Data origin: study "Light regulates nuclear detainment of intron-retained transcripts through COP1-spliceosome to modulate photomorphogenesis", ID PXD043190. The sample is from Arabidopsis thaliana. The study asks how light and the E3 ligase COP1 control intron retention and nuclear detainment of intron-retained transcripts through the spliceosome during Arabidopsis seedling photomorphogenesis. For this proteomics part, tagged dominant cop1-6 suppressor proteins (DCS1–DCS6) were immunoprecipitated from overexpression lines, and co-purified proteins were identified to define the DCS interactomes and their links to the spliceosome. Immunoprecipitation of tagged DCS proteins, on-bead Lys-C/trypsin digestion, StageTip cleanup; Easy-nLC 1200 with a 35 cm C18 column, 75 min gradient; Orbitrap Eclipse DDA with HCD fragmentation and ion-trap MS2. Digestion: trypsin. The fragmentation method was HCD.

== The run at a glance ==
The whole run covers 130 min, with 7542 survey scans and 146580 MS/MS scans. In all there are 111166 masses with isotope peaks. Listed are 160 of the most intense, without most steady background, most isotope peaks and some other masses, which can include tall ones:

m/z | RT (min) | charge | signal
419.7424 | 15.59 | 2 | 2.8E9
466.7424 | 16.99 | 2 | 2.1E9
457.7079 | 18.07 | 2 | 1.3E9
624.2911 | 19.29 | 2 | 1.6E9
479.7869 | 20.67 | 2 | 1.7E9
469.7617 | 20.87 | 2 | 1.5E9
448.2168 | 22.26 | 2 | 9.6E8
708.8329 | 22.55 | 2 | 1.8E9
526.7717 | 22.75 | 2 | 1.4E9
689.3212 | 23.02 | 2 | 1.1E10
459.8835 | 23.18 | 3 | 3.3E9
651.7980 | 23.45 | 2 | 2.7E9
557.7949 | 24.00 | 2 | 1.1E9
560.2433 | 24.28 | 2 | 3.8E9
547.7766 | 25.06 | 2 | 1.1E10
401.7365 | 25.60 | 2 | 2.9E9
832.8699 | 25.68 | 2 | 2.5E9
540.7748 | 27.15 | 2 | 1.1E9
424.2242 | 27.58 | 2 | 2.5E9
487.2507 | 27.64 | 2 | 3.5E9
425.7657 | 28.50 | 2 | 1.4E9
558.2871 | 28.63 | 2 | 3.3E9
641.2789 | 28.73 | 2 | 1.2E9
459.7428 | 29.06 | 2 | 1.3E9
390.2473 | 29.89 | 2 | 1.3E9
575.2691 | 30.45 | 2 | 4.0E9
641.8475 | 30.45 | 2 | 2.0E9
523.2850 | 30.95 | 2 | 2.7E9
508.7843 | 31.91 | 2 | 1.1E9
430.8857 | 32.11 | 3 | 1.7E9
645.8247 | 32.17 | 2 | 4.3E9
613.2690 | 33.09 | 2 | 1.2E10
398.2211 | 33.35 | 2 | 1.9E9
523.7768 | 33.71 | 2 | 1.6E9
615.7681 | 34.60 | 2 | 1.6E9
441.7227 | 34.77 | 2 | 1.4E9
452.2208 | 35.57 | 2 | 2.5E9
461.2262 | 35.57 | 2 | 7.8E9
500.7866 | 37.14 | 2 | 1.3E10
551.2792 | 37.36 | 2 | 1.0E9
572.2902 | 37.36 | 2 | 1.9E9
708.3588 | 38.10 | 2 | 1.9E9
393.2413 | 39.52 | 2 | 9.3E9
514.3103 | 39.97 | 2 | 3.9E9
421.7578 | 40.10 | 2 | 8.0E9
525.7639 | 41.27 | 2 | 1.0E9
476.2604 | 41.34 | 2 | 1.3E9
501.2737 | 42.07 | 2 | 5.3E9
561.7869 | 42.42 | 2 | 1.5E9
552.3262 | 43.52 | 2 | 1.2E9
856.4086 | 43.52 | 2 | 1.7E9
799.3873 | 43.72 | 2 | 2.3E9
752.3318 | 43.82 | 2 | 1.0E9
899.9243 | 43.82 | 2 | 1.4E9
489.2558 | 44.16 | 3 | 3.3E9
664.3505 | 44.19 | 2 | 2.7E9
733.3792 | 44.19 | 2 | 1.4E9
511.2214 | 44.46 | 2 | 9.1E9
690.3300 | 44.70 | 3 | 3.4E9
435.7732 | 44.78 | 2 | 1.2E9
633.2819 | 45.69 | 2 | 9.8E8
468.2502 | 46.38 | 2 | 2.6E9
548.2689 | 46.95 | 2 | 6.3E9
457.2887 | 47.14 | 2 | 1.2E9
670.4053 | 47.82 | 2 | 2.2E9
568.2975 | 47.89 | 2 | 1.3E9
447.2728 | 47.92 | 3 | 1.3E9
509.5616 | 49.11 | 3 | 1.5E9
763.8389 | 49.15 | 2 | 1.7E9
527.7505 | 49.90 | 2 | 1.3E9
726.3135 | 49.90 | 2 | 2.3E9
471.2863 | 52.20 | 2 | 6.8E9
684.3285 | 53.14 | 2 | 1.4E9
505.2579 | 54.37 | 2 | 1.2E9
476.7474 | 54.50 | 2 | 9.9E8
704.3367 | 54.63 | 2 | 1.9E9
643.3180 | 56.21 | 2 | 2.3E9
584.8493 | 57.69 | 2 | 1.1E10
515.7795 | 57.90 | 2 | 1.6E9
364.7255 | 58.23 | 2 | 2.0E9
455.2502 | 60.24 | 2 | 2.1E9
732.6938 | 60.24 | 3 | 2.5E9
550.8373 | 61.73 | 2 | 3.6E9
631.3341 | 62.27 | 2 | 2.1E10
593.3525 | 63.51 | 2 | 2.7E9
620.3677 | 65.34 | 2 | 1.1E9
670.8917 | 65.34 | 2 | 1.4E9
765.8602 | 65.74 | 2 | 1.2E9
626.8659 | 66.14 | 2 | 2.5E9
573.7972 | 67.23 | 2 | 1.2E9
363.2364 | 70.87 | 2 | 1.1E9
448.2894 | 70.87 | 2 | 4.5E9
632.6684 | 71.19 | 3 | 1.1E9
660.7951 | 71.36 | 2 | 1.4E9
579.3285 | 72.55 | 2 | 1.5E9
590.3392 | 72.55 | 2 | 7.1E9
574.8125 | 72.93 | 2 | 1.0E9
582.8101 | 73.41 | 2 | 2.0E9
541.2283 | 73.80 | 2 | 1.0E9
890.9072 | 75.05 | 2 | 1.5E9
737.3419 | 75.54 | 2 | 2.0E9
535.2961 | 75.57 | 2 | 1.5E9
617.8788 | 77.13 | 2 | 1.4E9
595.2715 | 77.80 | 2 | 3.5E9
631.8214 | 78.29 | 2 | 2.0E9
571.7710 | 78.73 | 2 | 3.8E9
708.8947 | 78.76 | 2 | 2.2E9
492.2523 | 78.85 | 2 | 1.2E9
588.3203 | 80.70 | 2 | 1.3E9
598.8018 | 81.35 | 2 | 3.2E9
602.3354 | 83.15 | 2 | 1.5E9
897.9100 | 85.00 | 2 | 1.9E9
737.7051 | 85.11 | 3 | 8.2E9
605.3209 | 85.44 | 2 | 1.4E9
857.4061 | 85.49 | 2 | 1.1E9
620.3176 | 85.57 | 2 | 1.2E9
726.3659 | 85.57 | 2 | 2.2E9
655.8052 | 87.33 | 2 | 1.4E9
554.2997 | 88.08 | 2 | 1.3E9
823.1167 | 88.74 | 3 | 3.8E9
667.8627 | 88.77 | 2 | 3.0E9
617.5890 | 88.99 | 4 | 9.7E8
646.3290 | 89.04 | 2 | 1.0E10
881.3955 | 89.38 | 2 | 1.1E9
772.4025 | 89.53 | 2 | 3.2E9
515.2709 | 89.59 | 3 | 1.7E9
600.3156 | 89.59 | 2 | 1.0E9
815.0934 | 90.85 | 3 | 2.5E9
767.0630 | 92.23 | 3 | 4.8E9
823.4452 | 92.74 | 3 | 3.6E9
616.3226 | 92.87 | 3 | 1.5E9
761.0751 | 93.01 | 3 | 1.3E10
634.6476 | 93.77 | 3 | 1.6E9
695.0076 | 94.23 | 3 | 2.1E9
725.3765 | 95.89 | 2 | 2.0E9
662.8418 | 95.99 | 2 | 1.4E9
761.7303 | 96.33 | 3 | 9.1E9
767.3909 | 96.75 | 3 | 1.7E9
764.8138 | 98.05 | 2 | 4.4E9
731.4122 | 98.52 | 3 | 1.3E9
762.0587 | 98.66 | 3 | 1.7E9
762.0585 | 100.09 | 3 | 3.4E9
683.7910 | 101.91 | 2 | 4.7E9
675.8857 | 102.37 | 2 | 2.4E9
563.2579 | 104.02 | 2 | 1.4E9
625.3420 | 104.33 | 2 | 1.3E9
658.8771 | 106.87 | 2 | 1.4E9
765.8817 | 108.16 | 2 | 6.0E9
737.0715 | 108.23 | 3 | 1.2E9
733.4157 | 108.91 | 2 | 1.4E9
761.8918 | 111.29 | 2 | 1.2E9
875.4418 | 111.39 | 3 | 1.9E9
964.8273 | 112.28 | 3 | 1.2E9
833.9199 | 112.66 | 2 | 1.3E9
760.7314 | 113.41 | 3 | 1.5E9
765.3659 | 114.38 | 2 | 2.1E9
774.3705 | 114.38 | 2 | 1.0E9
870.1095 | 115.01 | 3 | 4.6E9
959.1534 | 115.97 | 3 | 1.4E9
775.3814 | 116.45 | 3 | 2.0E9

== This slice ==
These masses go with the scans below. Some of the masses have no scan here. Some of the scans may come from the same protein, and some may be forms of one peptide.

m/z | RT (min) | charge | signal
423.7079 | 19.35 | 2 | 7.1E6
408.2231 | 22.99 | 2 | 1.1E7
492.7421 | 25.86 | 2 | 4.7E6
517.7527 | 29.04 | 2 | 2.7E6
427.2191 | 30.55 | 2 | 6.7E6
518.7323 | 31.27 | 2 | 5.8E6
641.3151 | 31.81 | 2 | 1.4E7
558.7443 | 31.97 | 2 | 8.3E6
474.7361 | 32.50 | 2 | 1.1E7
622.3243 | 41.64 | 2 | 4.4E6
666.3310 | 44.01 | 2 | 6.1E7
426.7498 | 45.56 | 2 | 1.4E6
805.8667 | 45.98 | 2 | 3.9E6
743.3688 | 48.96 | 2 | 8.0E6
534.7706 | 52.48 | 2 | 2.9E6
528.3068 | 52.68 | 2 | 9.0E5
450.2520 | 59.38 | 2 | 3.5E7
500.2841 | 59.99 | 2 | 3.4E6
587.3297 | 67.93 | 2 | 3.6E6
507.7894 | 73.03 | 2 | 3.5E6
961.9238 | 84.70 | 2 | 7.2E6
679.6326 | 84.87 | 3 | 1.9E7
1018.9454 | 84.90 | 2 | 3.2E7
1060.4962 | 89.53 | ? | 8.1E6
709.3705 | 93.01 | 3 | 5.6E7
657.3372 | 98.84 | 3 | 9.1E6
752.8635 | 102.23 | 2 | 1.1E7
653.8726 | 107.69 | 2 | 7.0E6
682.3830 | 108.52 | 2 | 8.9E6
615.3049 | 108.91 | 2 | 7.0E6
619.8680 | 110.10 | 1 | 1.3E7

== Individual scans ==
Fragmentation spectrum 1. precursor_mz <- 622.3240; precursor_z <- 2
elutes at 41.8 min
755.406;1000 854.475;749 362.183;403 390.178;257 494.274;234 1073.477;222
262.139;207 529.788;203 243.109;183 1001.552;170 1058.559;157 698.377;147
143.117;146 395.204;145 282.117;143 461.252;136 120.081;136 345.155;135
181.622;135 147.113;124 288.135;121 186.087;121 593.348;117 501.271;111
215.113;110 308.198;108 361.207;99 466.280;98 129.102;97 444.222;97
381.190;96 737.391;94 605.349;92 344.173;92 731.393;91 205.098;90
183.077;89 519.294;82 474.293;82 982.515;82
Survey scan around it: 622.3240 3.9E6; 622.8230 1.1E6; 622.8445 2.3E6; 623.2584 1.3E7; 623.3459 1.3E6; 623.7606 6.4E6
Putative IDs: {"GGAGFVGSHLVDK": "99%"}
Protein: UDP-glucuronic acid decarboxylase 1 (UXS1, Q8VZC0)
Assigned peaks:
y1	147.113
y2	262.139
y3	361.207
y4	474.293
y6	698.377
y7	755.406
y8	854.475
y9	1001.552
y9^2+	501.271
y10	1058.559
y10^2+	529.788
b3	186.087
b4	243.109
b5	390.178
b11	982.515
y1-H2O	129.102
y5-H2O	593.348
y7-H2O	737.391
a4	215.113
a5	362.183
int. GF	205.098
int. VGSH	381.190
int. GSHL	395.204
immonium F	120.081

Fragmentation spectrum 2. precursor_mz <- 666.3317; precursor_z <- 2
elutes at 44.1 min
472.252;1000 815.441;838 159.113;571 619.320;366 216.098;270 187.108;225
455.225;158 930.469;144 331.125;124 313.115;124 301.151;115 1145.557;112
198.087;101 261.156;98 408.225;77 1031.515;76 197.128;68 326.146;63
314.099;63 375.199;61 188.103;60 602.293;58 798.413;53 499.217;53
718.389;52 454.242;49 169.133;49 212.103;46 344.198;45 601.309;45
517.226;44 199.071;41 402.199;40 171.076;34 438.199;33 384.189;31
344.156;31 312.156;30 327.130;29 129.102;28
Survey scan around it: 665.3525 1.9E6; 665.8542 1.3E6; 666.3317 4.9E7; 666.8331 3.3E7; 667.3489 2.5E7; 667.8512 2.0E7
Putative IDs: {"SVNTDPVFPNNK": "99%"}
Protein: Photosystem I chlorophyll a/b-binding protein 2, chloroplastic (LHCA2, Q9SYW8)
Assigned peaks:
y2	261.156
y3	375.199
y4	472.252
y5	619.320
y6	718.389
y7	815.441
y7^2+	408.225
y8	930.469
y9	1031.515
y10	1145.557
b2	187.108
b3	301.151
b4	402.199
b5	517.226
y1-H2O	129.102
y4-H2O	454.242
y4-NH3	455.225
y5-NH3	602.293
y7-NH3	798.413
b4-H2O	384.189
b5-H2O	499.217
a2	159.113
int. PV-CO	169.133
int. NT-CO	188.103
int. PV	197.128
int. NT-H2O	198.087
int. PN	212.103
int. NT	216.098
int. DPV	312.156
int. NTD-H2O	313.115
int. PNN	326.146
int. NTD	331.125
int. PVF	344.198

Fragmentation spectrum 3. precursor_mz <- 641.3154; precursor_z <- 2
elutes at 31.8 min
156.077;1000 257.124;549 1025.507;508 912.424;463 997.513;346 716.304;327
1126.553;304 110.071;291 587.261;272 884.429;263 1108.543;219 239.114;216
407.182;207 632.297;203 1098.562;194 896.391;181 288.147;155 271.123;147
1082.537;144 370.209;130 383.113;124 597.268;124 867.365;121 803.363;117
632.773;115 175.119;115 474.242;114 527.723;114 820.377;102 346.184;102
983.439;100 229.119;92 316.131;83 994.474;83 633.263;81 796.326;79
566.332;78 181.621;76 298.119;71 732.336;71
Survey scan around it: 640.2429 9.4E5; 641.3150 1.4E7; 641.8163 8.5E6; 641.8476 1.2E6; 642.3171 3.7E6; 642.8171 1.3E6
Putative IDs: {"MRPSDEPVLTH": "99%"}
Protein: Patellin-3 (PATL3, Q56Z59)
Assigned peaks:
y1	156.077
y2	257.124
y3	370.209
y5	566.332
b2	288.147
b5	587.261
b6	716.304
b7^2+	407.182
b8	912.424
b9	1025.507
b10	1126.553
y2-H2O	239.114
b2-NH3	271.123
b7-NH3	796.326
b10-H2O	1108.543
a8	884.429
a9	997.513
a10	1098.562
immonium H	110.071

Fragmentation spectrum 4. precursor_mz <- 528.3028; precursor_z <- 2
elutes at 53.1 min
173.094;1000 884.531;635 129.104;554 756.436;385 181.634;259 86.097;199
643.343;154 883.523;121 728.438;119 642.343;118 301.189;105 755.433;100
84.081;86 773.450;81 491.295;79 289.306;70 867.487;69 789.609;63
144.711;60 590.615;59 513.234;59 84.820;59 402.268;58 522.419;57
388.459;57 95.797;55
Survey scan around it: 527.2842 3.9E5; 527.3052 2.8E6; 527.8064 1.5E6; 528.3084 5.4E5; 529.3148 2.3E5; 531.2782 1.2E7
Putative IDs: {"RWADIIKPG": "50%", "RWADLIKPG": "5%"}
These differ only by I and L, which have the same mass.
Protein: Photosystem I chlorophyll a/b-binding protein 2, chloroplastic (LHCA2, Q9SYW8) (or a close relative), if the peptide is right
Assigned peaks under the best match:
y2	173.094
y3	301.189
b5	642.343
b6	755.433
b7	883.523
immonium K-NH3	84.081
immonium L/I	86.097

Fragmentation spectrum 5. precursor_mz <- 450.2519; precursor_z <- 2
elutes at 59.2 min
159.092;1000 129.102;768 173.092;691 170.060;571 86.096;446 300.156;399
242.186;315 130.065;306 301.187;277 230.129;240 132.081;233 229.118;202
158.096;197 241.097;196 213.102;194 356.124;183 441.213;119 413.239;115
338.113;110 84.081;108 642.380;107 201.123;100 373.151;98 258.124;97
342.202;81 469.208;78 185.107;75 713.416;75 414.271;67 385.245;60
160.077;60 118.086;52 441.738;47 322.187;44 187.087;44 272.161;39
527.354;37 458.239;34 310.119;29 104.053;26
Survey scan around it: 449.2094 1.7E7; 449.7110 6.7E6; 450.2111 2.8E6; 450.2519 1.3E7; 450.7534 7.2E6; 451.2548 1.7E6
Putative IDs: {"WADIIKPG": "90%", "WADLIKPG": "10%"}
These differ only by I and L, which have the same mass.
Protein: Photosystem I chlorophyll a/b-binding protein 2, chloroplastic (LHCA2, Q9SYW8) (or a close relative)
Assigned peaks under the best match:
y2	173.092
y3	301.187
y4	414.271
y5	527.354
y6	642.380
y7	713.416
b2	258.124
b3	373.151
a2	230.129
parent-NH3^2+	441.738
int. DI-CO	201.123
int. DI	229.118
int. IK	242.186
int. ADI	300.156
int. DII	342.202
int. ADII	413.239
immonium K-NH3	84.081
immonium L/I	86.096
immonium W	159.092

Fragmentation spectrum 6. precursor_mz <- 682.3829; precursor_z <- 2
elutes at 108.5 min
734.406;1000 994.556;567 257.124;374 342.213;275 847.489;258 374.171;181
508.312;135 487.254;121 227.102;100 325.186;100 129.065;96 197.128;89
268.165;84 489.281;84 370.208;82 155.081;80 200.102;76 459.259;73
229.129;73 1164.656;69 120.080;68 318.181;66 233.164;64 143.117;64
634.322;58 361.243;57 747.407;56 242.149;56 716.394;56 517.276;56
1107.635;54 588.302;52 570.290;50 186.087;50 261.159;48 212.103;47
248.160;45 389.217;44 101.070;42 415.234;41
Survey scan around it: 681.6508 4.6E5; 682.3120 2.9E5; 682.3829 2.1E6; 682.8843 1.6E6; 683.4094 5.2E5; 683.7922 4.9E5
Putative IDs: {"GAAGIFIPEFLTK": "99%"}
Protein: Photosystem I chlorophyll a/b-binding protein 2, chloroplastic (LHCA2, Q9SYW8)
Assigned peaks:
y2	248.160
y3	361.243
y4	508.312
y6	734.406
y7	847.489
y8	994.556
y9	1107.635
y10	1164.656
b2	129.065
b3	200.102
b4	257.124
b5	370.208
b6	517.276
y6-H2O	716.394
a2	101.070
a4	229.129
a5	342.213
a6	489.281
int. PE	227.102
int. IF-CO	233.164
int. AGI	242.149
int. IF	261.159
int. GIF	318.181
int. PEF	374.171
int. AGIF	389.217
int. FIPE	487.254
int. PEFLT	588.302
immonium F	120.080

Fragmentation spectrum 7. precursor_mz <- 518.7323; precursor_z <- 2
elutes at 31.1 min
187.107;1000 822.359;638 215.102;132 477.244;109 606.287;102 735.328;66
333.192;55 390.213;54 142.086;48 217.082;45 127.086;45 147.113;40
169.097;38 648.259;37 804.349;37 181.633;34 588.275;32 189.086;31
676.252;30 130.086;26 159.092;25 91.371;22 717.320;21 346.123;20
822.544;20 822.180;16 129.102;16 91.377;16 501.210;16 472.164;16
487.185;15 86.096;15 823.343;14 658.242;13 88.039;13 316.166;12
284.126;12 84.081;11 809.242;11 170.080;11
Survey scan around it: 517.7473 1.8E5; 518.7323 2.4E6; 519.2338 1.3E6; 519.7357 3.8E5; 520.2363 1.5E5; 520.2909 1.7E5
Putative IDs: {"DVSEESGWK": "99%"}
Protein: Transmembrane 9 superfamily member 1 (TMN1, Q940G0)
Assigned peaks:
y1	147.113
y2	333.192
y3	390.213
y4	477.244
y5	606.287
y6	735.328
y7	822.359
b2	215.102
y1-H2O	129.102
y1-NH3	130.086
y2-NH3	316.166
y5-H2O	588.275
y6-H2O	717.320
y7-H2O	804.349
b3-H2O	284.126
a1	88.039
a2	187.107
int. SE-CO	189.086
int. SE	217.082
int. SEE	346.123
immonium K-NH3	84.081
immonium W	159.092

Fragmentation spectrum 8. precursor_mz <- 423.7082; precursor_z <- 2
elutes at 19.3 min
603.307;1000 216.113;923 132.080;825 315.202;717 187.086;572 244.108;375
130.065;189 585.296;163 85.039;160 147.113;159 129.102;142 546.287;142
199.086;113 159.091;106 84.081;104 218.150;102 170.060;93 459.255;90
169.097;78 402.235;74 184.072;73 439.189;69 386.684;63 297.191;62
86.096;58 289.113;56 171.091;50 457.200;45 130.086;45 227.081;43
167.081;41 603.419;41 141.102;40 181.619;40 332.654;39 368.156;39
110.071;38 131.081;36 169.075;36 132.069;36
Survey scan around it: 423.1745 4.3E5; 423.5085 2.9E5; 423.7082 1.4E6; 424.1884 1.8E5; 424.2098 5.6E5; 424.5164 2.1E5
Putative IDs: {"GWGSGSPAK": "99%"}
Protein: Photosystem I chlorophyll a/b-binding protein 2, chloroplastic (LHCA2, Q9SYW8)
Assigned peaks:
y1	147.113
y2	218.150
y3	315.202
y4	402.235
y5	459.255
y6	546.287
y7	603.307
b2	244.108
y1-H2O	129.102
y1-NH3	130.086
y3-H2O	297.191
y7-H2O	585.296
y8-NH3^2+	386.684
a2	216.113
int. PA-CO	141.102
int. PA	169.097
int. GSGS	289.113
immonium K-NH3	84.081
immonium W	159.091

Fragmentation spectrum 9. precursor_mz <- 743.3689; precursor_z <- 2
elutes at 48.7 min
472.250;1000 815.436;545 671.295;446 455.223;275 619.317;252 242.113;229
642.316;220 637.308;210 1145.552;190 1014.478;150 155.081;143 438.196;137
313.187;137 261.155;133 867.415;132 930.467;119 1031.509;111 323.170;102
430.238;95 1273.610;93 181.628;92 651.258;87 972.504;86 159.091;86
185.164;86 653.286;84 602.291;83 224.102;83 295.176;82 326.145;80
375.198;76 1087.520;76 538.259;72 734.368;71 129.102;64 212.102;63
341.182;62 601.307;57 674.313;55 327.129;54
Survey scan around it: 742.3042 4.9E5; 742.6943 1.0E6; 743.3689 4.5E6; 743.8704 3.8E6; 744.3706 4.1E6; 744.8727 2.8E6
Relative to scan 2, this peptide measures about 154.07 Da heavier. The peaks in common include scan 2's y2, y3, y4, y5, y7, y8, y9 and y10. Shifted by that mass: scan 2's b2 to 341.182 (b4 here), b3 to 455.223 (b5 here), b5 to 671.295 (b7 here).
Putative IDs: {"PGSVNTDPVFPNNK": "99%"}
Protein: Photosystem I chlorophyll a/b-binding protein 2, chloroplastic (LHCA2, Q9SYW8)
Assigned peaks:
y2	261.155
y3	375.198
y4	472.250
y5	619.317
y7	815.436
y8	930.467
y9	1031.509
y10	1145.552
b2	155.081
b3	242.113
b4	341.182
b5	455.223
b7	671.295
b9	867.415
b10	1014.478
y1-H2O	129.102
y5-NH3	602.291
b3-H2O	224.102
b4-H2O	323.170
b5-NH3	438.196
b6-H2O	538.259
b7-H2O	653.286
a4	313.187
parent-H2O^2+	734.368
int. PN	212.102
int. PNN	326.145

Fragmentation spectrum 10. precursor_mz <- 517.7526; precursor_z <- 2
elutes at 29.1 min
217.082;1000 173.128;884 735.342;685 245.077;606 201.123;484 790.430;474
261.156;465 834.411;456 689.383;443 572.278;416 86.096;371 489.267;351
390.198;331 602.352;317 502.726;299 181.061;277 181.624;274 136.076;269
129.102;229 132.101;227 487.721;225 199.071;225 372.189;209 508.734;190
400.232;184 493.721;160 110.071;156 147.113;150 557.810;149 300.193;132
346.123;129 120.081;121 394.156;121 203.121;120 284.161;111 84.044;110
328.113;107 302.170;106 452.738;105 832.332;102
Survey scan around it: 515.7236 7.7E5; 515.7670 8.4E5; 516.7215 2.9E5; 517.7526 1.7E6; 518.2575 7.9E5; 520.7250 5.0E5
Putative IDs: {"DETSLVENK": "99%"}
Protein: Ubiquitin receptor RAD23b (RAD23B, Q84L33)
Assigned peaks:
y1	147.113
y2	261.156
y3	390.198
y4	489.267
y5	602.352
y6	689.383
y7	790.430
b2	245.077
b3	346.123
y1-H2O	129.102
y3-H2O	372.189
b3-H2O	328.113
a2	217.082
int. SL-CO	173.128
int. SL	201.123
int. TSL-H2O	284.161
int. SLV	300.193
int. TSL	302.170
immonium E-H2O	84.044
immonium L/I	86.096

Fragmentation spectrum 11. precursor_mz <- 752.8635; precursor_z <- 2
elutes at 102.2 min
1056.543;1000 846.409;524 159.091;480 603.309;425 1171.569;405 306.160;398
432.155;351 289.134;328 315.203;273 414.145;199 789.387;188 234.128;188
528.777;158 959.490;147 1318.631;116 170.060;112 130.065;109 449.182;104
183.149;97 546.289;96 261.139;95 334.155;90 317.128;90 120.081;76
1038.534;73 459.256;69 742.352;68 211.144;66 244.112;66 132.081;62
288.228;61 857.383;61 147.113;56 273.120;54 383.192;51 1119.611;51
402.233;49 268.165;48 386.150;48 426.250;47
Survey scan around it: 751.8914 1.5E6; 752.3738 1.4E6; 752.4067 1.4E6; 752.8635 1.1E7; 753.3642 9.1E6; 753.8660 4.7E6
Compared with scan 8, the neutral mass is about 658.31 Da heavier. Shared peaks include scan 8's y1, y3, y4, y5, y6 and y7.
Putative IDs: {"WFDPLGWGSGSPAK": "99%"}
Protein: Photosystem I chlorophyll a/b-binding protein 2, chloroplastic (LHCA2, Q9SYW8)
Assigned peaks:
y1	147.113
y3	315.203
y4	402.233
y5	459.256
y6	546.289
y7	603.309
y8	789.387
y9	846.409
y10	959.490
y11	1056.543
y11^2+	528.777
y12	1171.569
y13	1318.631
b2	334.155
b3	449.182
y11-H2O	1038.534
a2	306.160
int. PL-CO	183.149
int. PL	211.144
int. PLG	268.165
int. DPLG	383.192
immonium F	120.081
immonium W	159.091

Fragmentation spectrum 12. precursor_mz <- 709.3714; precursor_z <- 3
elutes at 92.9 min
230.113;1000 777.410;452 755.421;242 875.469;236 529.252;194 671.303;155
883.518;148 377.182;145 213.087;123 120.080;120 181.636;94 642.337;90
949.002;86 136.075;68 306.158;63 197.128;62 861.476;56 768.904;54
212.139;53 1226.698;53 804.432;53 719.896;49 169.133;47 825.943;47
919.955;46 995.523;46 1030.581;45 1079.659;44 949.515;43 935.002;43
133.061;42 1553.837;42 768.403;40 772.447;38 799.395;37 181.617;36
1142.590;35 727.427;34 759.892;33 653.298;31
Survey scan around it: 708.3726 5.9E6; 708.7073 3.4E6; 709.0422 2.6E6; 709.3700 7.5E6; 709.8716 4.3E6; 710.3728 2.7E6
Putative IDs: {"RWADIIKPGSVNTDPVFPN": "99%"}
Protein: Photosystem I chlorophyll a/b-binding protein 2, chloroplastic (LHCA2, Q9SYW8)
Assigned peaks:
y1	133.061
y2	230.113
y3	377.182
b4	529.252
b5	642.337
b6	755.421
b7	883.518
b13^2+	719.896
b14^2+	777.410
b15^2+	825.943
b16^2+	875.469
b17^2+	949.002
y2-NH3	213.087
y6-NH3	671.303
b14-H2O^2+	768.403
b14-NH3^2+	768.904
a6	727.427
int. PV-CO	169.133
int. PV	197.128
immonium F	120.080

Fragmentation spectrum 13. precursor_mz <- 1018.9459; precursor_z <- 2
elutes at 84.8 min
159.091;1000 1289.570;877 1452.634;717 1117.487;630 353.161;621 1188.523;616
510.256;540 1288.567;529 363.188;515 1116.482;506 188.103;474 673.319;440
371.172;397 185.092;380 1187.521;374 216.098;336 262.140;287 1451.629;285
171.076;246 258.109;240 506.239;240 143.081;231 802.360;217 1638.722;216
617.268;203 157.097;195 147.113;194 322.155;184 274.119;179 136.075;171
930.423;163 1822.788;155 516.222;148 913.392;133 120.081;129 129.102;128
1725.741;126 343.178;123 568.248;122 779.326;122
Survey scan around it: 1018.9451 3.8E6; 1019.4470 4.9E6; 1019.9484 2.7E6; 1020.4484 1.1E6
Putative IDs: {"NTPSWYTAGEQEYFTDK": "99%"}
Protein: Photosystem I chlorophyll a/b-binding protein 2, chloroplastic (LHCA2, Q9SYW8)
Assigned peaks:
y1	147.113
y2	262.140
y3	363.188
y4	510.256
y5	673.319
y6	802.360
y7	930.423
y9	1116.482
y10	1187.521
y11	1288.567
y12	1451.629
b2	216.098
y1-H2O	129.102
y7-NH3	913.392
b5-H2O	568.248
a2	188.103
int. PS-CO	157.097
int. PS	185.092
int. EQ	258.109
int. SW	274.119
int. PSW-H2O	353.161
int. PSW	371.172
immonium F	120.081
immonium Y	136.075
immonium W	159.091
y9 13C	1117.487

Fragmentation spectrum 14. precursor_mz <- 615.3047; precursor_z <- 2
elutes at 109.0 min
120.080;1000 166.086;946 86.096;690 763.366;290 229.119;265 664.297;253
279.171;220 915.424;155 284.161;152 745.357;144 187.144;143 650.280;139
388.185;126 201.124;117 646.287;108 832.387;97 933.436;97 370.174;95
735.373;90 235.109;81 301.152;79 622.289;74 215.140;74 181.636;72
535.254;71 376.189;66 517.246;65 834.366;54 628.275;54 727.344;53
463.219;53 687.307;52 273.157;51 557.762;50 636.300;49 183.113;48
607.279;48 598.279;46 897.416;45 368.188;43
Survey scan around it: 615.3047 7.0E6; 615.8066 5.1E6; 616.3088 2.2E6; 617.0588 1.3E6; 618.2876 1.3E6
Putative IDs: {"LDFSSGGVSTIF": "99%"}
Protein: Patellin-3 (PATL3, Q56Z59)
Assigned peaks:
y1	166.086
y2	279.171
b2	229.119
b3	376.189
b4	463.219
b6	607.279
b7	664.297
b8	763.366
b7-H2O	646.287
b8-H2O	745.357
b9-H2O	832.387
b10-H2O	933.436
a2	201.124
a7	636.300
a8	735.373
int. TI-CO	187.144
int. TI	215.140
int. FS	235.109
int. SGGV	301.152
immonium L/I	86.096
immonium F	120.080

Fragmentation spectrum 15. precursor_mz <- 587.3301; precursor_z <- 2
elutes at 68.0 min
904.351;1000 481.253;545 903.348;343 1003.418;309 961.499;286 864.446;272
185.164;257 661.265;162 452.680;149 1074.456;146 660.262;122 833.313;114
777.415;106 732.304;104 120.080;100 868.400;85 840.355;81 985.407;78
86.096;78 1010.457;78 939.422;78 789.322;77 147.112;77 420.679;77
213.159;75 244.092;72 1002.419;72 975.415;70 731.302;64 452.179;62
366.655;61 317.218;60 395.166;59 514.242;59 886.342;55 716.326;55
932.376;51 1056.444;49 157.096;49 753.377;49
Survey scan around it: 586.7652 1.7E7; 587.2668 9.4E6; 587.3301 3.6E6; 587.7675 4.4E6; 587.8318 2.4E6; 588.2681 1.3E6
Putative IDs: {"VLPSDTIMAVK": "99%"}
Protein: Ubiquitin receptor RAD23b (RAD23B, Q84L33)
Assigned peaks:
y1	147.112
y3	317.218
y7	777.415
y8	864.446
y9	961.499
y9^2+	481.253
b2	213.159
a2	185.164
immonium L/I	86.096

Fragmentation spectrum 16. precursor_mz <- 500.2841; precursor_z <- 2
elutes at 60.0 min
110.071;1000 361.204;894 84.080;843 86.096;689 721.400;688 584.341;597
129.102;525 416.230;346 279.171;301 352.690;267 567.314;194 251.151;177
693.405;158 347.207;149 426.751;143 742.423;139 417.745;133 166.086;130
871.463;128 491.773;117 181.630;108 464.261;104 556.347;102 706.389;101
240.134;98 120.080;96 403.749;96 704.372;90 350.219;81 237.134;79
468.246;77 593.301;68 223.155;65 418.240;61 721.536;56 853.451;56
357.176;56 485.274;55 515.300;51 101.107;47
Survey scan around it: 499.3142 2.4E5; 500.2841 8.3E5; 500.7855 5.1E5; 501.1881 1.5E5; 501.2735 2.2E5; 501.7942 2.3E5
Putative IDs: {"KENLVHLF": "99%"}
Protein: UDP-glucuronic acid decarboxylase 1 (UXS1, Q8VZC0)
Assigned peaks:
y1	166.086
y2	279.171
y3	416.230
y4	515.300
y6	742.423
y7	871.463
b4	485.274
b5	584.341
b6	721.400
b6^2+	361.204
b7^2+	417.745
y7-H2O	853.451
b2-H2O	240.134
b4-NH3	468.246
b5-NH3	567.314
b6-NH3	704.372
b6-NH3^2+	352.690
a1	101.107
a5	556.347
a6	693.405
parent-NH3^2+	491.773
int. HL-CO	223.155
int. VH	237.134
int. HL	251.151
int. LVH	350.219
int. ENL	357.176
int. NLVH	464.261
immonium K-NH3	84.080
immonium L/I	86.096
immonium H	110.071
immonium F	120.080

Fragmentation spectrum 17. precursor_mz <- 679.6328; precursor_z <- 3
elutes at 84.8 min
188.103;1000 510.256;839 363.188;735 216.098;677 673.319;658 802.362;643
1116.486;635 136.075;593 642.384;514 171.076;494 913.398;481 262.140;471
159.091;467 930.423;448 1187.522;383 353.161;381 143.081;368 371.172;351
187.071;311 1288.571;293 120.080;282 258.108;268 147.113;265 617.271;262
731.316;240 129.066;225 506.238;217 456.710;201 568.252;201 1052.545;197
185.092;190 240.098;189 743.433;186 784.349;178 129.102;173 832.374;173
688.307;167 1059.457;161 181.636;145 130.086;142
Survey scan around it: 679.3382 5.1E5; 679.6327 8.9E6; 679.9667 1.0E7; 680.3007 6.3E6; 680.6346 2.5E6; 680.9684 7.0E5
The same neutral mass as scan 13, at another charge and at about the same time. Recurring here: scan 13's y3, y4, y5, y6, y7, y9, y10 and y11.
Putative IDs: {"NTPSWYTAGEQEYFTDK": "99%"}
Protein: Photosystem I chlorophyll a/b-binding protein 2, chloroplastic (LHCA2, Q9SYW8)
Assigned peaks:
y1	147.113
y2	262.140
y3	363.188
y4	510.256
y5	673.319
y6	802.362
y7	930.423
y8	1059.457
y9	1116.486
y10	1187.522
y11	1288.571
b2	216.098
y1-H2O	129.102
y1-NH3	130.086
y6-H2O	784.349
y7-NH3	913.398
y7-H2O^2+	456.710
b5-H2O	568.252
b6-H2O	731.316
a2	188.103
int. AG	129.066
int. PS	185.092
int. GE	187.071
int. EQ-H2O	240.098
int. EQ	258.108
int. PSW-H2O	353.161
int. PSW	371.172
immonium F	120.080
immonium Y	136.075
immonium W	159.091

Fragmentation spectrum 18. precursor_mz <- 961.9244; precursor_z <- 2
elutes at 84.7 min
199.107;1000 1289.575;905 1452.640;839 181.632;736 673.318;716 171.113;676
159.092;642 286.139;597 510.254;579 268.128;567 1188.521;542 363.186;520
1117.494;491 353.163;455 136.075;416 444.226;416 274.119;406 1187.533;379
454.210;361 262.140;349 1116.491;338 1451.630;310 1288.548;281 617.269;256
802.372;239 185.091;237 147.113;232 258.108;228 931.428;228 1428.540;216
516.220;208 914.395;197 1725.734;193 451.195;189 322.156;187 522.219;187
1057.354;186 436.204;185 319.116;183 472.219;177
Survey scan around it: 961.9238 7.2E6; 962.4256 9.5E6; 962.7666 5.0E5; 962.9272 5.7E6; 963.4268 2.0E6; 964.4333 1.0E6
Relative to scan 17, the neutral mass is about 114.04 Da lighter. Recurring here: scan 17's y1, y2, y3, y4, y5, y9 and y10.
Putative IDs: {"TPSWYTAGEQEYFTDK": "99%"}
Protein: Photosystem I chlorophyll a/b-binding protein 2, chloroplastic (LHCA2, Q9SYW8)
Assigned peaks:
y1	147.113
y2	262.140
y3	363.186
y4	510.254
y5	673.318
y9	1116.491
y10	1187.533
y12	1451.630
b2	199.107
b3	286.139
b4	472.219
b3-H2O	268.128
b4-H2O	454.210
b5-H2O	617.269
a2	171.113
a4	444.226
int. PS	185.091
int. EQ	258.108
int. SW	274.119
int. WYT	451.195
immonium Y	136.075
immonium W	159.092

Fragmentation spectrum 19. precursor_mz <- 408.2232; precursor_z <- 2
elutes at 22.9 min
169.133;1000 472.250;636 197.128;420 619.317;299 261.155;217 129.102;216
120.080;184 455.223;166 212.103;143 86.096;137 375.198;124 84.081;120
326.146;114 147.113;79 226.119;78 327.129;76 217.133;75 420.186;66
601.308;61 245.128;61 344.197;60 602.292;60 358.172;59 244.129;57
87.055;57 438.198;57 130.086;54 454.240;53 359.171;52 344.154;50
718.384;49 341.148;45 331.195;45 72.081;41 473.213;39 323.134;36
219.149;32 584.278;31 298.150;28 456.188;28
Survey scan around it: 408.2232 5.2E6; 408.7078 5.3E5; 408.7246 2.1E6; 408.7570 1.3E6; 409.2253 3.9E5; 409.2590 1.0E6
Compared with scan 2, the neutral mass is about 516.22 Da lighter. The peaks in common include that scan's y2, y3, y4, y5 and y6.
Putative IDs: {"PVFPNNK": "99%"}
Protein: Photosystem I chlorophyll a/b-binding protein 2, chloroplastic (LHCA2, Q9SYW8)
Assigned peaks:
y1	147.113
y2	261.155
y3	375.198
y4	472.250
y5	619.317
y6	718.384
b2	197.128
b3	344.197
y1-H2O	129.102
y1-NH3	130.086
y2-NH3	244.129
y3-NH3	358.172
y4-H2O	454.240
y4-NH3	455.223
y5-NH3	602.292
a2	169.133
int. PN	212.103
int. FP-CO	217.133
int. FP	245.128
int. PNN	326.146
int. FPN	359.171
int. FPNN	473.213
immonium V	72.081
immonium K-NH3	84.081
immonium N	87.055
immonium F	120.080

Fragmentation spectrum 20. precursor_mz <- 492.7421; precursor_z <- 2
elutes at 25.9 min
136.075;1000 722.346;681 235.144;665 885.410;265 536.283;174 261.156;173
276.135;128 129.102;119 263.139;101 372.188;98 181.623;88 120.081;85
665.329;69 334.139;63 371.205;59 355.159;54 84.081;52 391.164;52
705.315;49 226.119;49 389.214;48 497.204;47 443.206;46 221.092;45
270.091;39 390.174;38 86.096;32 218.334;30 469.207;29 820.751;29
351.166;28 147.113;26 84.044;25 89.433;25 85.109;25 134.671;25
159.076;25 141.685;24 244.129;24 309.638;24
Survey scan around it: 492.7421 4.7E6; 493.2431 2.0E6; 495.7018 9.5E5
Putative IDs: {"VYGEFQNK": "99%"}
Protein: Patellin-3 (PATL3, Q56Z59) (or a close relative)
Assigned peaks:
y1	147.113
y2	261.156
y3	389.214
y4	536.283
y5	665.329
y6	722.346
y7	885.410
y7^2+	443.206
b2	263.139
y1-H2O	129.102
y2-NH3	244.129
y3-H2O	371.205
y3-NH3	372.188
y6-NH3	705.315
a2	235.144
int. YG	221.092
int. FQ	276.135
int. GEF	334.139
int. FQN	390.174
int. YGEF	497.204
immonium E-H2O	84.044
immonium K-NH3	84.081
immonium F	120.081
immonium Y	136.075

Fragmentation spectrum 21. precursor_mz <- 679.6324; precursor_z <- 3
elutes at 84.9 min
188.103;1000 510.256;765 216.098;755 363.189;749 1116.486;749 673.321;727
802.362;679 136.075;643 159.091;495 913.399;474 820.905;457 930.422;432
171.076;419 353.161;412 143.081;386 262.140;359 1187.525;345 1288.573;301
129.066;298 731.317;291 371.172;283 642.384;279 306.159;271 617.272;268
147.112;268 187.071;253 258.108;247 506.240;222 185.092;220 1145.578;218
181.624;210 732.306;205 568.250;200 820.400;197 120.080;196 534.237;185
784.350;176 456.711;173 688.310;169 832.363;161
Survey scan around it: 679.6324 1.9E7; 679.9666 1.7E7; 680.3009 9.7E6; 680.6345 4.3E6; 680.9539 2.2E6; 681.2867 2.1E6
The same precursor as scan 17 and at about the same time. Recurring here: scan 17's y3, y4, y5, y6, y7, y9, y10 and y11.
Putative IDs: {"NTPSWYTAGEQEYFTDK": "99%"}
Protein: Photosystem I chlorophyll a/b-binding protein 2, chloroplastic (LHCA2, Q9SYW8)
Assigned peaks:
y1	147.112
y2	262.140
y3	363.189
y4	510.256
y5	673.321
y6	802.362
y7	930.422
y9	1116.486
y10	1187.525
y11	1288.573
b2	216.098
y6-H2O	784.350
y7-NH3	913.399
y7-H2O^2+	456.711
b5-H2O	568.250
b6-H2O	731.317
b6-NH3	732.306
b7-H2O	832.363
a2	188.103
int. AG	129.066
int. PS	185.092
int. GE	187.071
int. EQ	258.108
int. PSW-H2O	353.161
int. PSW	371.172
int. PSWY	534.237
immonium F	120.080
immonium Y	136.075
immonium W	159.091

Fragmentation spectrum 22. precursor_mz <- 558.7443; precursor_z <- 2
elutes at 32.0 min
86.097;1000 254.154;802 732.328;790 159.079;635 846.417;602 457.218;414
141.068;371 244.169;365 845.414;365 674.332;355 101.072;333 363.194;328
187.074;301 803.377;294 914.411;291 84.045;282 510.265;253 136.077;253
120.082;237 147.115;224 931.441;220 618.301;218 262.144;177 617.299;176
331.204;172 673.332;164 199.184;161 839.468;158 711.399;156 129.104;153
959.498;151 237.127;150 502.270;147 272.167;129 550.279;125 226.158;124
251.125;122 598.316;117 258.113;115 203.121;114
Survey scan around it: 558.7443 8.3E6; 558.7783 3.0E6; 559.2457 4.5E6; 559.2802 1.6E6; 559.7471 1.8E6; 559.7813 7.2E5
Against scan 18, the neutral mass is about 806.36 Da lighter. Recurring here: scan 18's y1, y2, y3, y4 and y5.
Putative IDs: {"GEQEYFTDK": "99%"}
Protein: Photosystem I chlorophyll a/b-binding protein 2, chloroplastic (LHCA2, Q9SYW8)
Assigned peaks:
y1	147.115
y2	262.144
y3	363.194
y4	510.265
y5	673.332
b2	187.074
y1-H2O	129.104
a2	159.079
immonium E-H2O	84.045
immonium Q	101.072
immonium F	120.082
immonium Y	136.077

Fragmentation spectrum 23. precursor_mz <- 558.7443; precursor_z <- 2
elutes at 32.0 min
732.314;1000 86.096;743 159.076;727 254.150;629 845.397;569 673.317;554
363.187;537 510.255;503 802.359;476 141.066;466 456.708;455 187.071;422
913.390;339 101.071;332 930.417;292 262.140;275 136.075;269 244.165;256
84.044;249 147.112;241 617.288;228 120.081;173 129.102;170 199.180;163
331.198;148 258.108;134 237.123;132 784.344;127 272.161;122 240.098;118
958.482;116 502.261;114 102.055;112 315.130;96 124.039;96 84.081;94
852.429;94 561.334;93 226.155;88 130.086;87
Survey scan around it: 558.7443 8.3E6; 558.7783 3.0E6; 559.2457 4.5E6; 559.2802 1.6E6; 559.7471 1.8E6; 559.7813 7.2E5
Same precursor as scan 22 and at about the same time. Recurring here: that scan's b2, y1, y2, y3, y4 and y5.
Putative IDs: {"GEQEYFTDK": "99%"}
Protein: Photosystem I chlorophyll a/b-binding protein 2, chloroplastic (LHCA2, Q9SYW8)
Assigned peaks:
y1	147.112
y2	262.140
y3	363.187
y4	510.255
y5	673.317
y6	802.359
y7	930.417
b2	187.071
b3	315.130
y1-H2O	129.102
y1-NH3	130.086
y6-H2O	784.344
y7-NH3	913.390
y7-H2O^2+	456.708
a2	159.076
int. EQ-H2O	240.098
int. EQ	258.108
immonium E-H2O	84.044
immonium K-NH3	84.081
immonium Q	101.071
immonium E	102.055
immonium F	120.081
immonium Y	136.075

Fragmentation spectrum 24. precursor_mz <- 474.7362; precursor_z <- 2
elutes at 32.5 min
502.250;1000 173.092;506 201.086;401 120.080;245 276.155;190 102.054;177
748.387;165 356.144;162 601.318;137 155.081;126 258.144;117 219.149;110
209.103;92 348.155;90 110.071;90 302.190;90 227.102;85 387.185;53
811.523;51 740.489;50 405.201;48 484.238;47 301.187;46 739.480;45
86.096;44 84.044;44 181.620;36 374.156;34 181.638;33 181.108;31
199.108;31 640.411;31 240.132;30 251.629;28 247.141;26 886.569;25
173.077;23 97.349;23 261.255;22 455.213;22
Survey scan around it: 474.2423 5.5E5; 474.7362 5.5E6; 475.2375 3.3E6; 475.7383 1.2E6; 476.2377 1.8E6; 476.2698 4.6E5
Putative IDs: {"AEFVPEEK": "99%"}
Protein: Patellin-3 (PATL3, Q56Z59)
Assigned peaks:
y2	276.155
y3	405.201
y4	502.250
y4^2+	251.629
y5	601.318
y6	748.387
b2	201.086
b3	348.155
y2-H2O	258.144
y3-H2O	387.185
y4-H2O	484.238
a2	173.092
int. PE-CO	199.108
int. PE	227.102
int. PEE	356.144
int. VPEE	455.213
immonium E-H2O	84.044
immonium E	102.054
immonium F	120.080

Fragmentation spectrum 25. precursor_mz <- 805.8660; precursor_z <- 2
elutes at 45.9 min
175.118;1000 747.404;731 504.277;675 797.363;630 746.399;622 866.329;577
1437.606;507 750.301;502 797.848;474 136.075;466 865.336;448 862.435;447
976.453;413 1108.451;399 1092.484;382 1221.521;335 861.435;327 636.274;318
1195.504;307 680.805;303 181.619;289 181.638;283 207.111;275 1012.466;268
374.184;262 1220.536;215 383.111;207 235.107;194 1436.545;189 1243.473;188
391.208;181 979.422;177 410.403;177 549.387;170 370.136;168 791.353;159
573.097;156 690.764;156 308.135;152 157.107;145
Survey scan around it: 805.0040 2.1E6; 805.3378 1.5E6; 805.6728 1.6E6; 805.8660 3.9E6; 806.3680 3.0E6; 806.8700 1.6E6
Putative IDs: {"YAREDDDLESLER": "99%"}
Protein: Transmembrane 9 superfamily member 1 (TMN1, Q940G0)
Assigned peaks:
y1	175.118
y4	504.277
y6	746.399
y7	861.435
y8	976.453
y10	1220.536
b2	235.107
b3	391.208
b6	750.301
b7	865.336
y1-H2O	157.107
b3-NH3	374.184
a2	207.111
parent-NH3^2+	797.363
immonium Y	136.075

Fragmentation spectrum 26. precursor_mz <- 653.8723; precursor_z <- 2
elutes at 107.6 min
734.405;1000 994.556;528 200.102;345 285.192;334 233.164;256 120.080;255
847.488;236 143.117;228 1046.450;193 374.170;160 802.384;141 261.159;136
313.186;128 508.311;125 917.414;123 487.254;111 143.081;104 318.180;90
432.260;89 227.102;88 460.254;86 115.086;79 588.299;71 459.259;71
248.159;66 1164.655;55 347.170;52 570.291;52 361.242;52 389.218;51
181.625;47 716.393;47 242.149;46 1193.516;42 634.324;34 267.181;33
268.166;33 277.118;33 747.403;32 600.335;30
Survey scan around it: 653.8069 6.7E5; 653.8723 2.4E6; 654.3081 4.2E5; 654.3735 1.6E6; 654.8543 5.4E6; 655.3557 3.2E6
Compared with scan 6, this peptide measures about 57.02 Da lighter. The peaks in common include scan 6's y2, y3, y4, y6, y7, y8 and y10. Shifted by that mass: scan 6's b3 to 143.081 (b2 here), b4 to 200.102 (b3 here), b5 to 313.186 (b4 here), b6 to 460.254 (b5 here).
Putative IDs: {"AAGIFIPEFLTK": "99%"}
Protein: Photosystem I chlorophyll a/b-binding protein 2, chloroplastic (LHCA2, Q9SYW8)
Assigned peaks:
y2	248.159
y3	361.242
y4	508.311
y6	734.405
y7	847.488
y8	994.556
y10	1164.655
b2	143.081
b3	200.102
b4	313.186
b5	460.254
y6-H2O	716.393
a2	115.086
a4	285.192
a5	432.260
int. PE	227.102
int. IF-CO	233.164
int. AGI	242.149
int. IF	261.159
int. EF	277.118
int. GIF	318.180
int. PEF	374.170
int. AGIF	389.218
int. FIPE	487.254
int. PEFLT	588.299
immonium F	120.080

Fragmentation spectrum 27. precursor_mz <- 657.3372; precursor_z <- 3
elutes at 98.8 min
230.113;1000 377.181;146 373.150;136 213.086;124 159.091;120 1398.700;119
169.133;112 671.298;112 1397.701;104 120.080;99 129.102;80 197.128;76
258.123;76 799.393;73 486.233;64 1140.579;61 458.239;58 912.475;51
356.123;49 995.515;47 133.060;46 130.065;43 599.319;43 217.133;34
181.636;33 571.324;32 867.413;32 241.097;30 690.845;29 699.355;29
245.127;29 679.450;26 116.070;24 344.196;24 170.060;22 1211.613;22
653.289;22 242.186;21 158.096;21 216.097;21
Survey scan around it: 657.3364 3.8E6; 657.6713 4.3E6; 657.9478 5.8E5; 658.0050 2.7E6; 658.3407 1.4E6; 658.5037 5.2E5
Against scan 12, this peptide measures about 156.10 Da lighter. Recurring here: scan 12's y1, y2 and y3. Moved by the same mass, divided by the ion's charge: scan 12's b4 to 373.150 (b3 here), b5 to 486.233 (b4 here), b6 to 599.319 (b5 here), b14^2+ to 699.355 (b13^2+ here).
Putative IDs: {"WADIIKPGSVNTDPVFPN": "90%"}
Protein: Photosystem I chlorophyll a/b-binding protein 2, chloroplastic (LHCA2, Q9SYW8)
Assigned peaks:
y1	133.060
y2	230.113
y3	377.181
b2	258.123
b3	373.150
b4	486.233
b5	599.319
b13	1397.701
b13^2+	699.355
y2-NH3	213.086
y4-H2O	458.239
y6-NH3	671.298
b13-NH3^2+	690.845
a5	571.324
int. PV-CO	169.133
int. PV	197.128
int. NT	216.097
int. FP-CO	217.133
int. IK	242.186
int. FP	245.127
int. PVF	344.196
immonium F	120.080
immonium W	159.091
b13 13C	1398.700

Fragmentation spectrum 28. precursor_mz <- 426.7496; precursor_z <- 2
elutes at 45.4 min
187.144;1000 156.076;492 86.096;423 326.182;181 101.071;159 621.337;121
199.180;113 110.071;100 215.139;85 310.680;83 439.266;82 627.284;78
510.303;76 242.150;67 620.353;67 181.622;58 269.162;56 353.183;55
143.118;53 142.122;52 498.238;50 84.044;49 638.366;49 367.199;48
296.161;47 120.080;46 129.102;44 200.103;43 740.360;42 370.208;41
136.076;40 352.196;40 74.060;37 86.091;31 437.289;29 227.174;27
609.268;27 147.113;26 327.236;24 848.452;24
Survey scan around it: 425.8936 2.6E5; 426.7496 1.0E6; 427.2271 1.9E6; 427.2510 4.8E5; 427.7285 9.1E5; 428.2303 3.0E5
Putative IDs: {"TIQAIGLH": "99%"}
Protein: Eukaryotic initiation factor 4A-III homolog (EIF4A3, Q94A52)
Assigned peaks:
y1	156.076
y2	269.162
y3	326.182
y4	439.266
y5	510.303
y6	638.366
b2	215.139
y6-NH3	621.337
a1	74.060
a2	187.144
int. QA	200.103
int. IQ	242.150
int. QAIG	370.208
immonium Q-NH3	84.044
immonium L/I	86.096
immonium Q	101.071
immonium H	110.071

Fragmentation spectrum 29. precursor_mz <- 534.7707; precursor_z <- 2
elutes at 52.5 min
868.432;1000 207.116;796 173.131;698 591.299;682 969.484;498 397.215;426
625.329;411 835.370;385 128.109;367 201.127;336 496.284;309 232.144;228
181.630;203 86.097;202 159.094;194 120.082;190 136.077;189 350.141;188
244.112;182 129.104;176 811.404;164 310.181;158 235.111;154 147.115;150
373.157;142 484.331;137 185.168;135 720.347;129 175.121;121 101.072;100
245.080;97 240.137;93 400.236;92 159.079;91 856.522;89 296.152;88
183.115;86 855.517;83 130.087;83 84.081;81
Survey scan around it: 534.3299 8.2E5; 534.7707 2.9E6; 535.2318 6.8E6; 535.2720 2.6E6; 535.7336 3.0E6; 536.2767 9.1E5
Putative IDs: {"VTGWEVSYK": "99%"}
Protein: Patellin-3 (PATL3, Q56Z59)
Assigned peaks:
y1	147.115
y2	310.181
y3	397.215
y4	496.284
y5	625.329
y6	811.404
y7	868.432
y8	969.484
b2	201.127
y1-H2O	129.104
y1-NH3	130.087
b2-H2O	183.115
b3-H2O	240.137
a2	173.131
int. TG	159.079
int. GW	244.112
int. GWE	373.157
immonium K-NH3	84.081
immonium Y	136.077
immonium W	159.094

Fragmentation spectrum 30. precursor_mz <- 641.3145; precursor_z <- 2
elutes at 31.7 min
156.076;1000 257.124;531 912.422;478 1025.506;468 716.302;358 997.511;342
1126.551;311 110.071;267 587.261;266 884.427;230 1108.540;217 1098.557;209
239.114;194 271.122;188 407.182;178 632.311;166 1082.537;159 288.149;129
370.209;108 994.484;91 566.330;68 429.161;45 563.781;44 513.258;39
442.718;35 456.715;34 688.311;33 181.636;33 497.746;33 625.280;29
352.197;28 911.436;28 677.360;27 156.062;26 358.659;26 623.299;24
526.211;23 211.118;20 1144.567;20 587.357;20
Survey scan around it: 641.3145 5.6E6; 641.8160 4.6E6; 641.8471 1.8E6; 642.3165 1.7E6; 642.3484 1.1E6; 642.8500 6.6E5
The same precursor as scan 3 and at about the same time. Recurring here: scan 3's b7^2+, b8, b9, b10, y1, y2, y3 and y5.
Putative IDs: {"MRPSDEPVLTH": "99%"}
Protein: Patellin-3 (PATL3, Q56Z59)
Assigned peaks:
y1	156.076
y2	257.124
y3	370.209
y5	566.330
y9	994.484
y9^2+	497.746
b2	288.149
b5	587.261
b6	716.302
b7^2+	407.182
b8	912.422
b8^2+	456.715
b9	1025.506
b9^2+	513.258
b10	1126.551
b10^2+	563.781
y2-H2O	239.114
y3-H2O	352.197
y6-H2O	677.360
b2-NH3	271.122
b10-H2O	1108.540
a6	688.311
a8	884.427
a9	997.511
a10	1098.557
parent-H2O^2+	632.311
int. PSDE	429.161
int. PSDEP	526.211
int. PSDEPV	625.280
immonium H	110.071

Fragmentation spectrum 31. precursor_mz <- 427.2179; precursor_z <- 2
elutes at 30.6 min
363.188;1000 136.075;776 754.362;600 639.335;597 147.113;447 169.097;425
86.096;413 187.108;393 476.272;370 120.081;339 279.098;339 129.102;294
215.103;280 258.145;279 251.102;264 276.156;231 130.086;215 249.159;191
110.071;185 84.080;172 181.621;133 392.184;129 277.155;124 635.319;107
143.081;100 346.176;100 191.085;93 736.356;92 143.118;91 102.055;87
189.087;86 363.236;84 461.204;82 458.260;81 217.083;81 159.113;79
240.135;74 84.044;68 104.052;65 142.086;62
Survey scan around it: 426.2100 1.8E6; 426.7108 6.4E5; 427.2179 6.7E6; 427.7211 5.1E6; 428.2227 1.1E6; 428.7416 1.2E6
Putative IDs: {"VDYLSEK": "65%", "VDYISEK": "30%"}
These differ only by I and L, which have the same mass.
Protein: Eukaryotic initiation factor 4A-III homolog (EIF4A3, Q94A52)
Assigned peaks under the best match:
y1	147.113
y2	276.156
y3	363.188
y4	476.272
y5	639.335
y6	754.362
b2	215.103
y1-H2O	129.102
y1-NH3	130.086
y2-H2O	258.145
y4-H2O	458.260
y6-H2O	736.356
a2	187.108
int. SE-CO	189.087
int. SE	217.083
int. YL-CO	249.159
int. DY-CO	251.102
int. YL	277.155
int. DY	279.098
int. DYL	392.184
immonium E-H2O	84.044
immonium K-NH3	84.080
immonium L/I	86.096
immonium E	102.055
immonium Y	136.075

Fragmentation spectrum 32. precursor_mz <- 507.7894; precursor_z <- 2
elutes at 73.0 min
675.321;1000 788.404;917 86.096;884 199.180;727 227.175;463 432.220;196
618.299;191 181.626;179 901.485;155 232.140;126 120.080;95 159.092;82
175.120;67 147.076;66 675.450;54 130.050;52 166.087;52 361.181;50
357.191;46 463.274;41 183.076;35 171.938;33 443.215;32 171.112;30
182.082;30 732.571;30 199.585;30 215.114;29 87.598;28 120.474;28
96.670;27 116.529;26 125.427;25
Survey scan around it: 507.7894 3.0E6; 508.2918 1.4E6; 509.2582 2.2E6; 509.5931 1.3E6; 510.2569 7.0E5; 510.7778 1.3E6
Putative IDs: {"ILIGWAEGR": "99%"}
Protein: Photosystem I chlorophyll a/b-binding protein 2, chloroplastic (LHCA2, Q9SYW8)
Assigned peaks:
y1	175.120
y2	232.140
y3	361.181
y4	432.220
y5	618.299
y6	675.321
y7	788.404
y8	901.485
b2	227.175
y2-NH3	215.114
a2	199.180
int. IG	171.112
int. IGW	357.191
immonium L/I	86.096
immonium W	159.092

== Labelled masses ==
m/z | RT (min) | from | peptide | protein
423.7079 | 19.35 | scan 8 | GWGSGSPAK | LHCA2
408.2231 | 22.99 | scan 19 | PVFPNNK | LHCA2
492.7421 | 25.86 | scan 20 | VYGEFQNK | PATL3 (or a close relative)
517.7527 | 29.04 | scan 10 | DETSLVENK | RAD23B
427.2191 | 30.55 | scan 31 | VDYLSEK (I or L uncertain) | EIF4A3
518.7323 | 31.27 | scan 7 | DVSEESGWK | TMN1
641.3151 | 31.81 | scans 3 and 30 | MRPSDEPVLTH | PATL3
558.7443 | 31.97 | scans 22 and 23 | GEQEYFTDK | LHCA2
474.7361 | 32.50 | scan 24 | AEFVPEEK | PATL3
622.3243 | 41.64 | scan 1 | GGAGFVGSHLVDK | UXS1
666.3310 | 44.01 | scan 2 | SVNTDPVFPNNK | LHCA2
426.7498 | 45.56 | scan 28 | TIQAIGLH | EIF4A3
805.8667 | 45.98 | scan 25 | YAREDDDLESLER | TMN1
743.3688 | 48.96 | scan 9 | PGSVNTDPVFPNNK | LHCA2
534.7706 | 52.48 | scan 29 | VTGWEVSYK | PATL3
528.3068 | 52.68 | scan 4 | RWADIIKPG (uncertain) | LHCA2 (or a close relative), if the peptide is right
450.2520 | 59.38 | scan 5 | WADIIKPG | LHCA2 (or a close relative)
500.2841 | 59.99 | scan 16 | KENLVHLF | UXS1
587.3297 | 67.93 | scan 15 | VLPSDTIMAVK | RAD23B
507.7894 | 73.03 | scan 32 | ILIGWAEGR | LHCA2
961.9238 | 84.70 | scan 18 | TPSWYTAGEQEYFTDK | LHCA2
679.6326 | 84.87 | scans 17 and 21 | NTPSWYTAGEQEYFTDK | LHCA2
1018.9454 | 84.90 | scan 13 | NTPSWYTAGEQEYFTDK | LHCA2
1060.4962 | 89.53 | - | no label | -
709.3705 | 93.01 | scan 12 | RWADIIKPGSVNTDPVFPN | LHCA2
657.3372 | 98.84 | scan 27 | WADIIKPGSVNTDPVFPN | LHCA2
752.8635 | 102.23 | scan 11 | WFDPLGWGSGSPAK | LHCA2
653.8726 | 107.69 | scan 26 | AAGIFIPEFLTK | LHCA2
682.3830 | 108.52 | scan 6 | GAAGIFIPEFLTK | LHCA2
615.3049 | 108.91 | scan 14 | LDFSSGGVSTIF | PATL3
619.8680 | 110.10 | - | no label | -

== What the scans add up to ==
- Scans 1 and 16: 2 peptides of UDP-glucuronic acid decarboxylase 1 (UXS1, Q8VZC0). These scans cover residues 126-138 and 157-164 of its 435 residues.
- Scans 2, 5, 6, 8, 9, 11, 12, 13, 17, 18, 19, 21, 22, 23, 26, 27 and 32: 14 peptides of Photosystem I chlorophyll a/b-binding protein 2, chloroplastic (LHCA2, Q9SYW8). These scans cover residues 104-116, 121-137, 146-175 and 188-201 of its 257 residues. 1 of the peptides could also come from a close relative. Scan 4 may belong here too.
- Scans 3, 14, 20, 24, 29 and 30: 5 peptides of Patellin-3 (PATL3, Q56Z59). These scans cover residues 229-236, 267-278, 418-434 and 447-457 of its 490 residues. 1 of the peptides could also come from a close relative.
- Scans 7 and 25: 2 peptides of Transmembrane 9 superfamily member 1 (TMN1, Q940G0). These scans cover residues 254-275 of its 589 residues.
- Scans 10 and 15: 2 peptides of Ubiquitin receptor RAD23b (RAD23B, Q84L33). These scans cover residues 17-27 and 55-63 of its 371 residues.
- Scans 28 and 31: 2 peptides of Eukaryotic initiation factor 4A-III homolog (EIF4A3, Q94A52). These scans cover residues 122-129 and 287-293 of its 408 residues.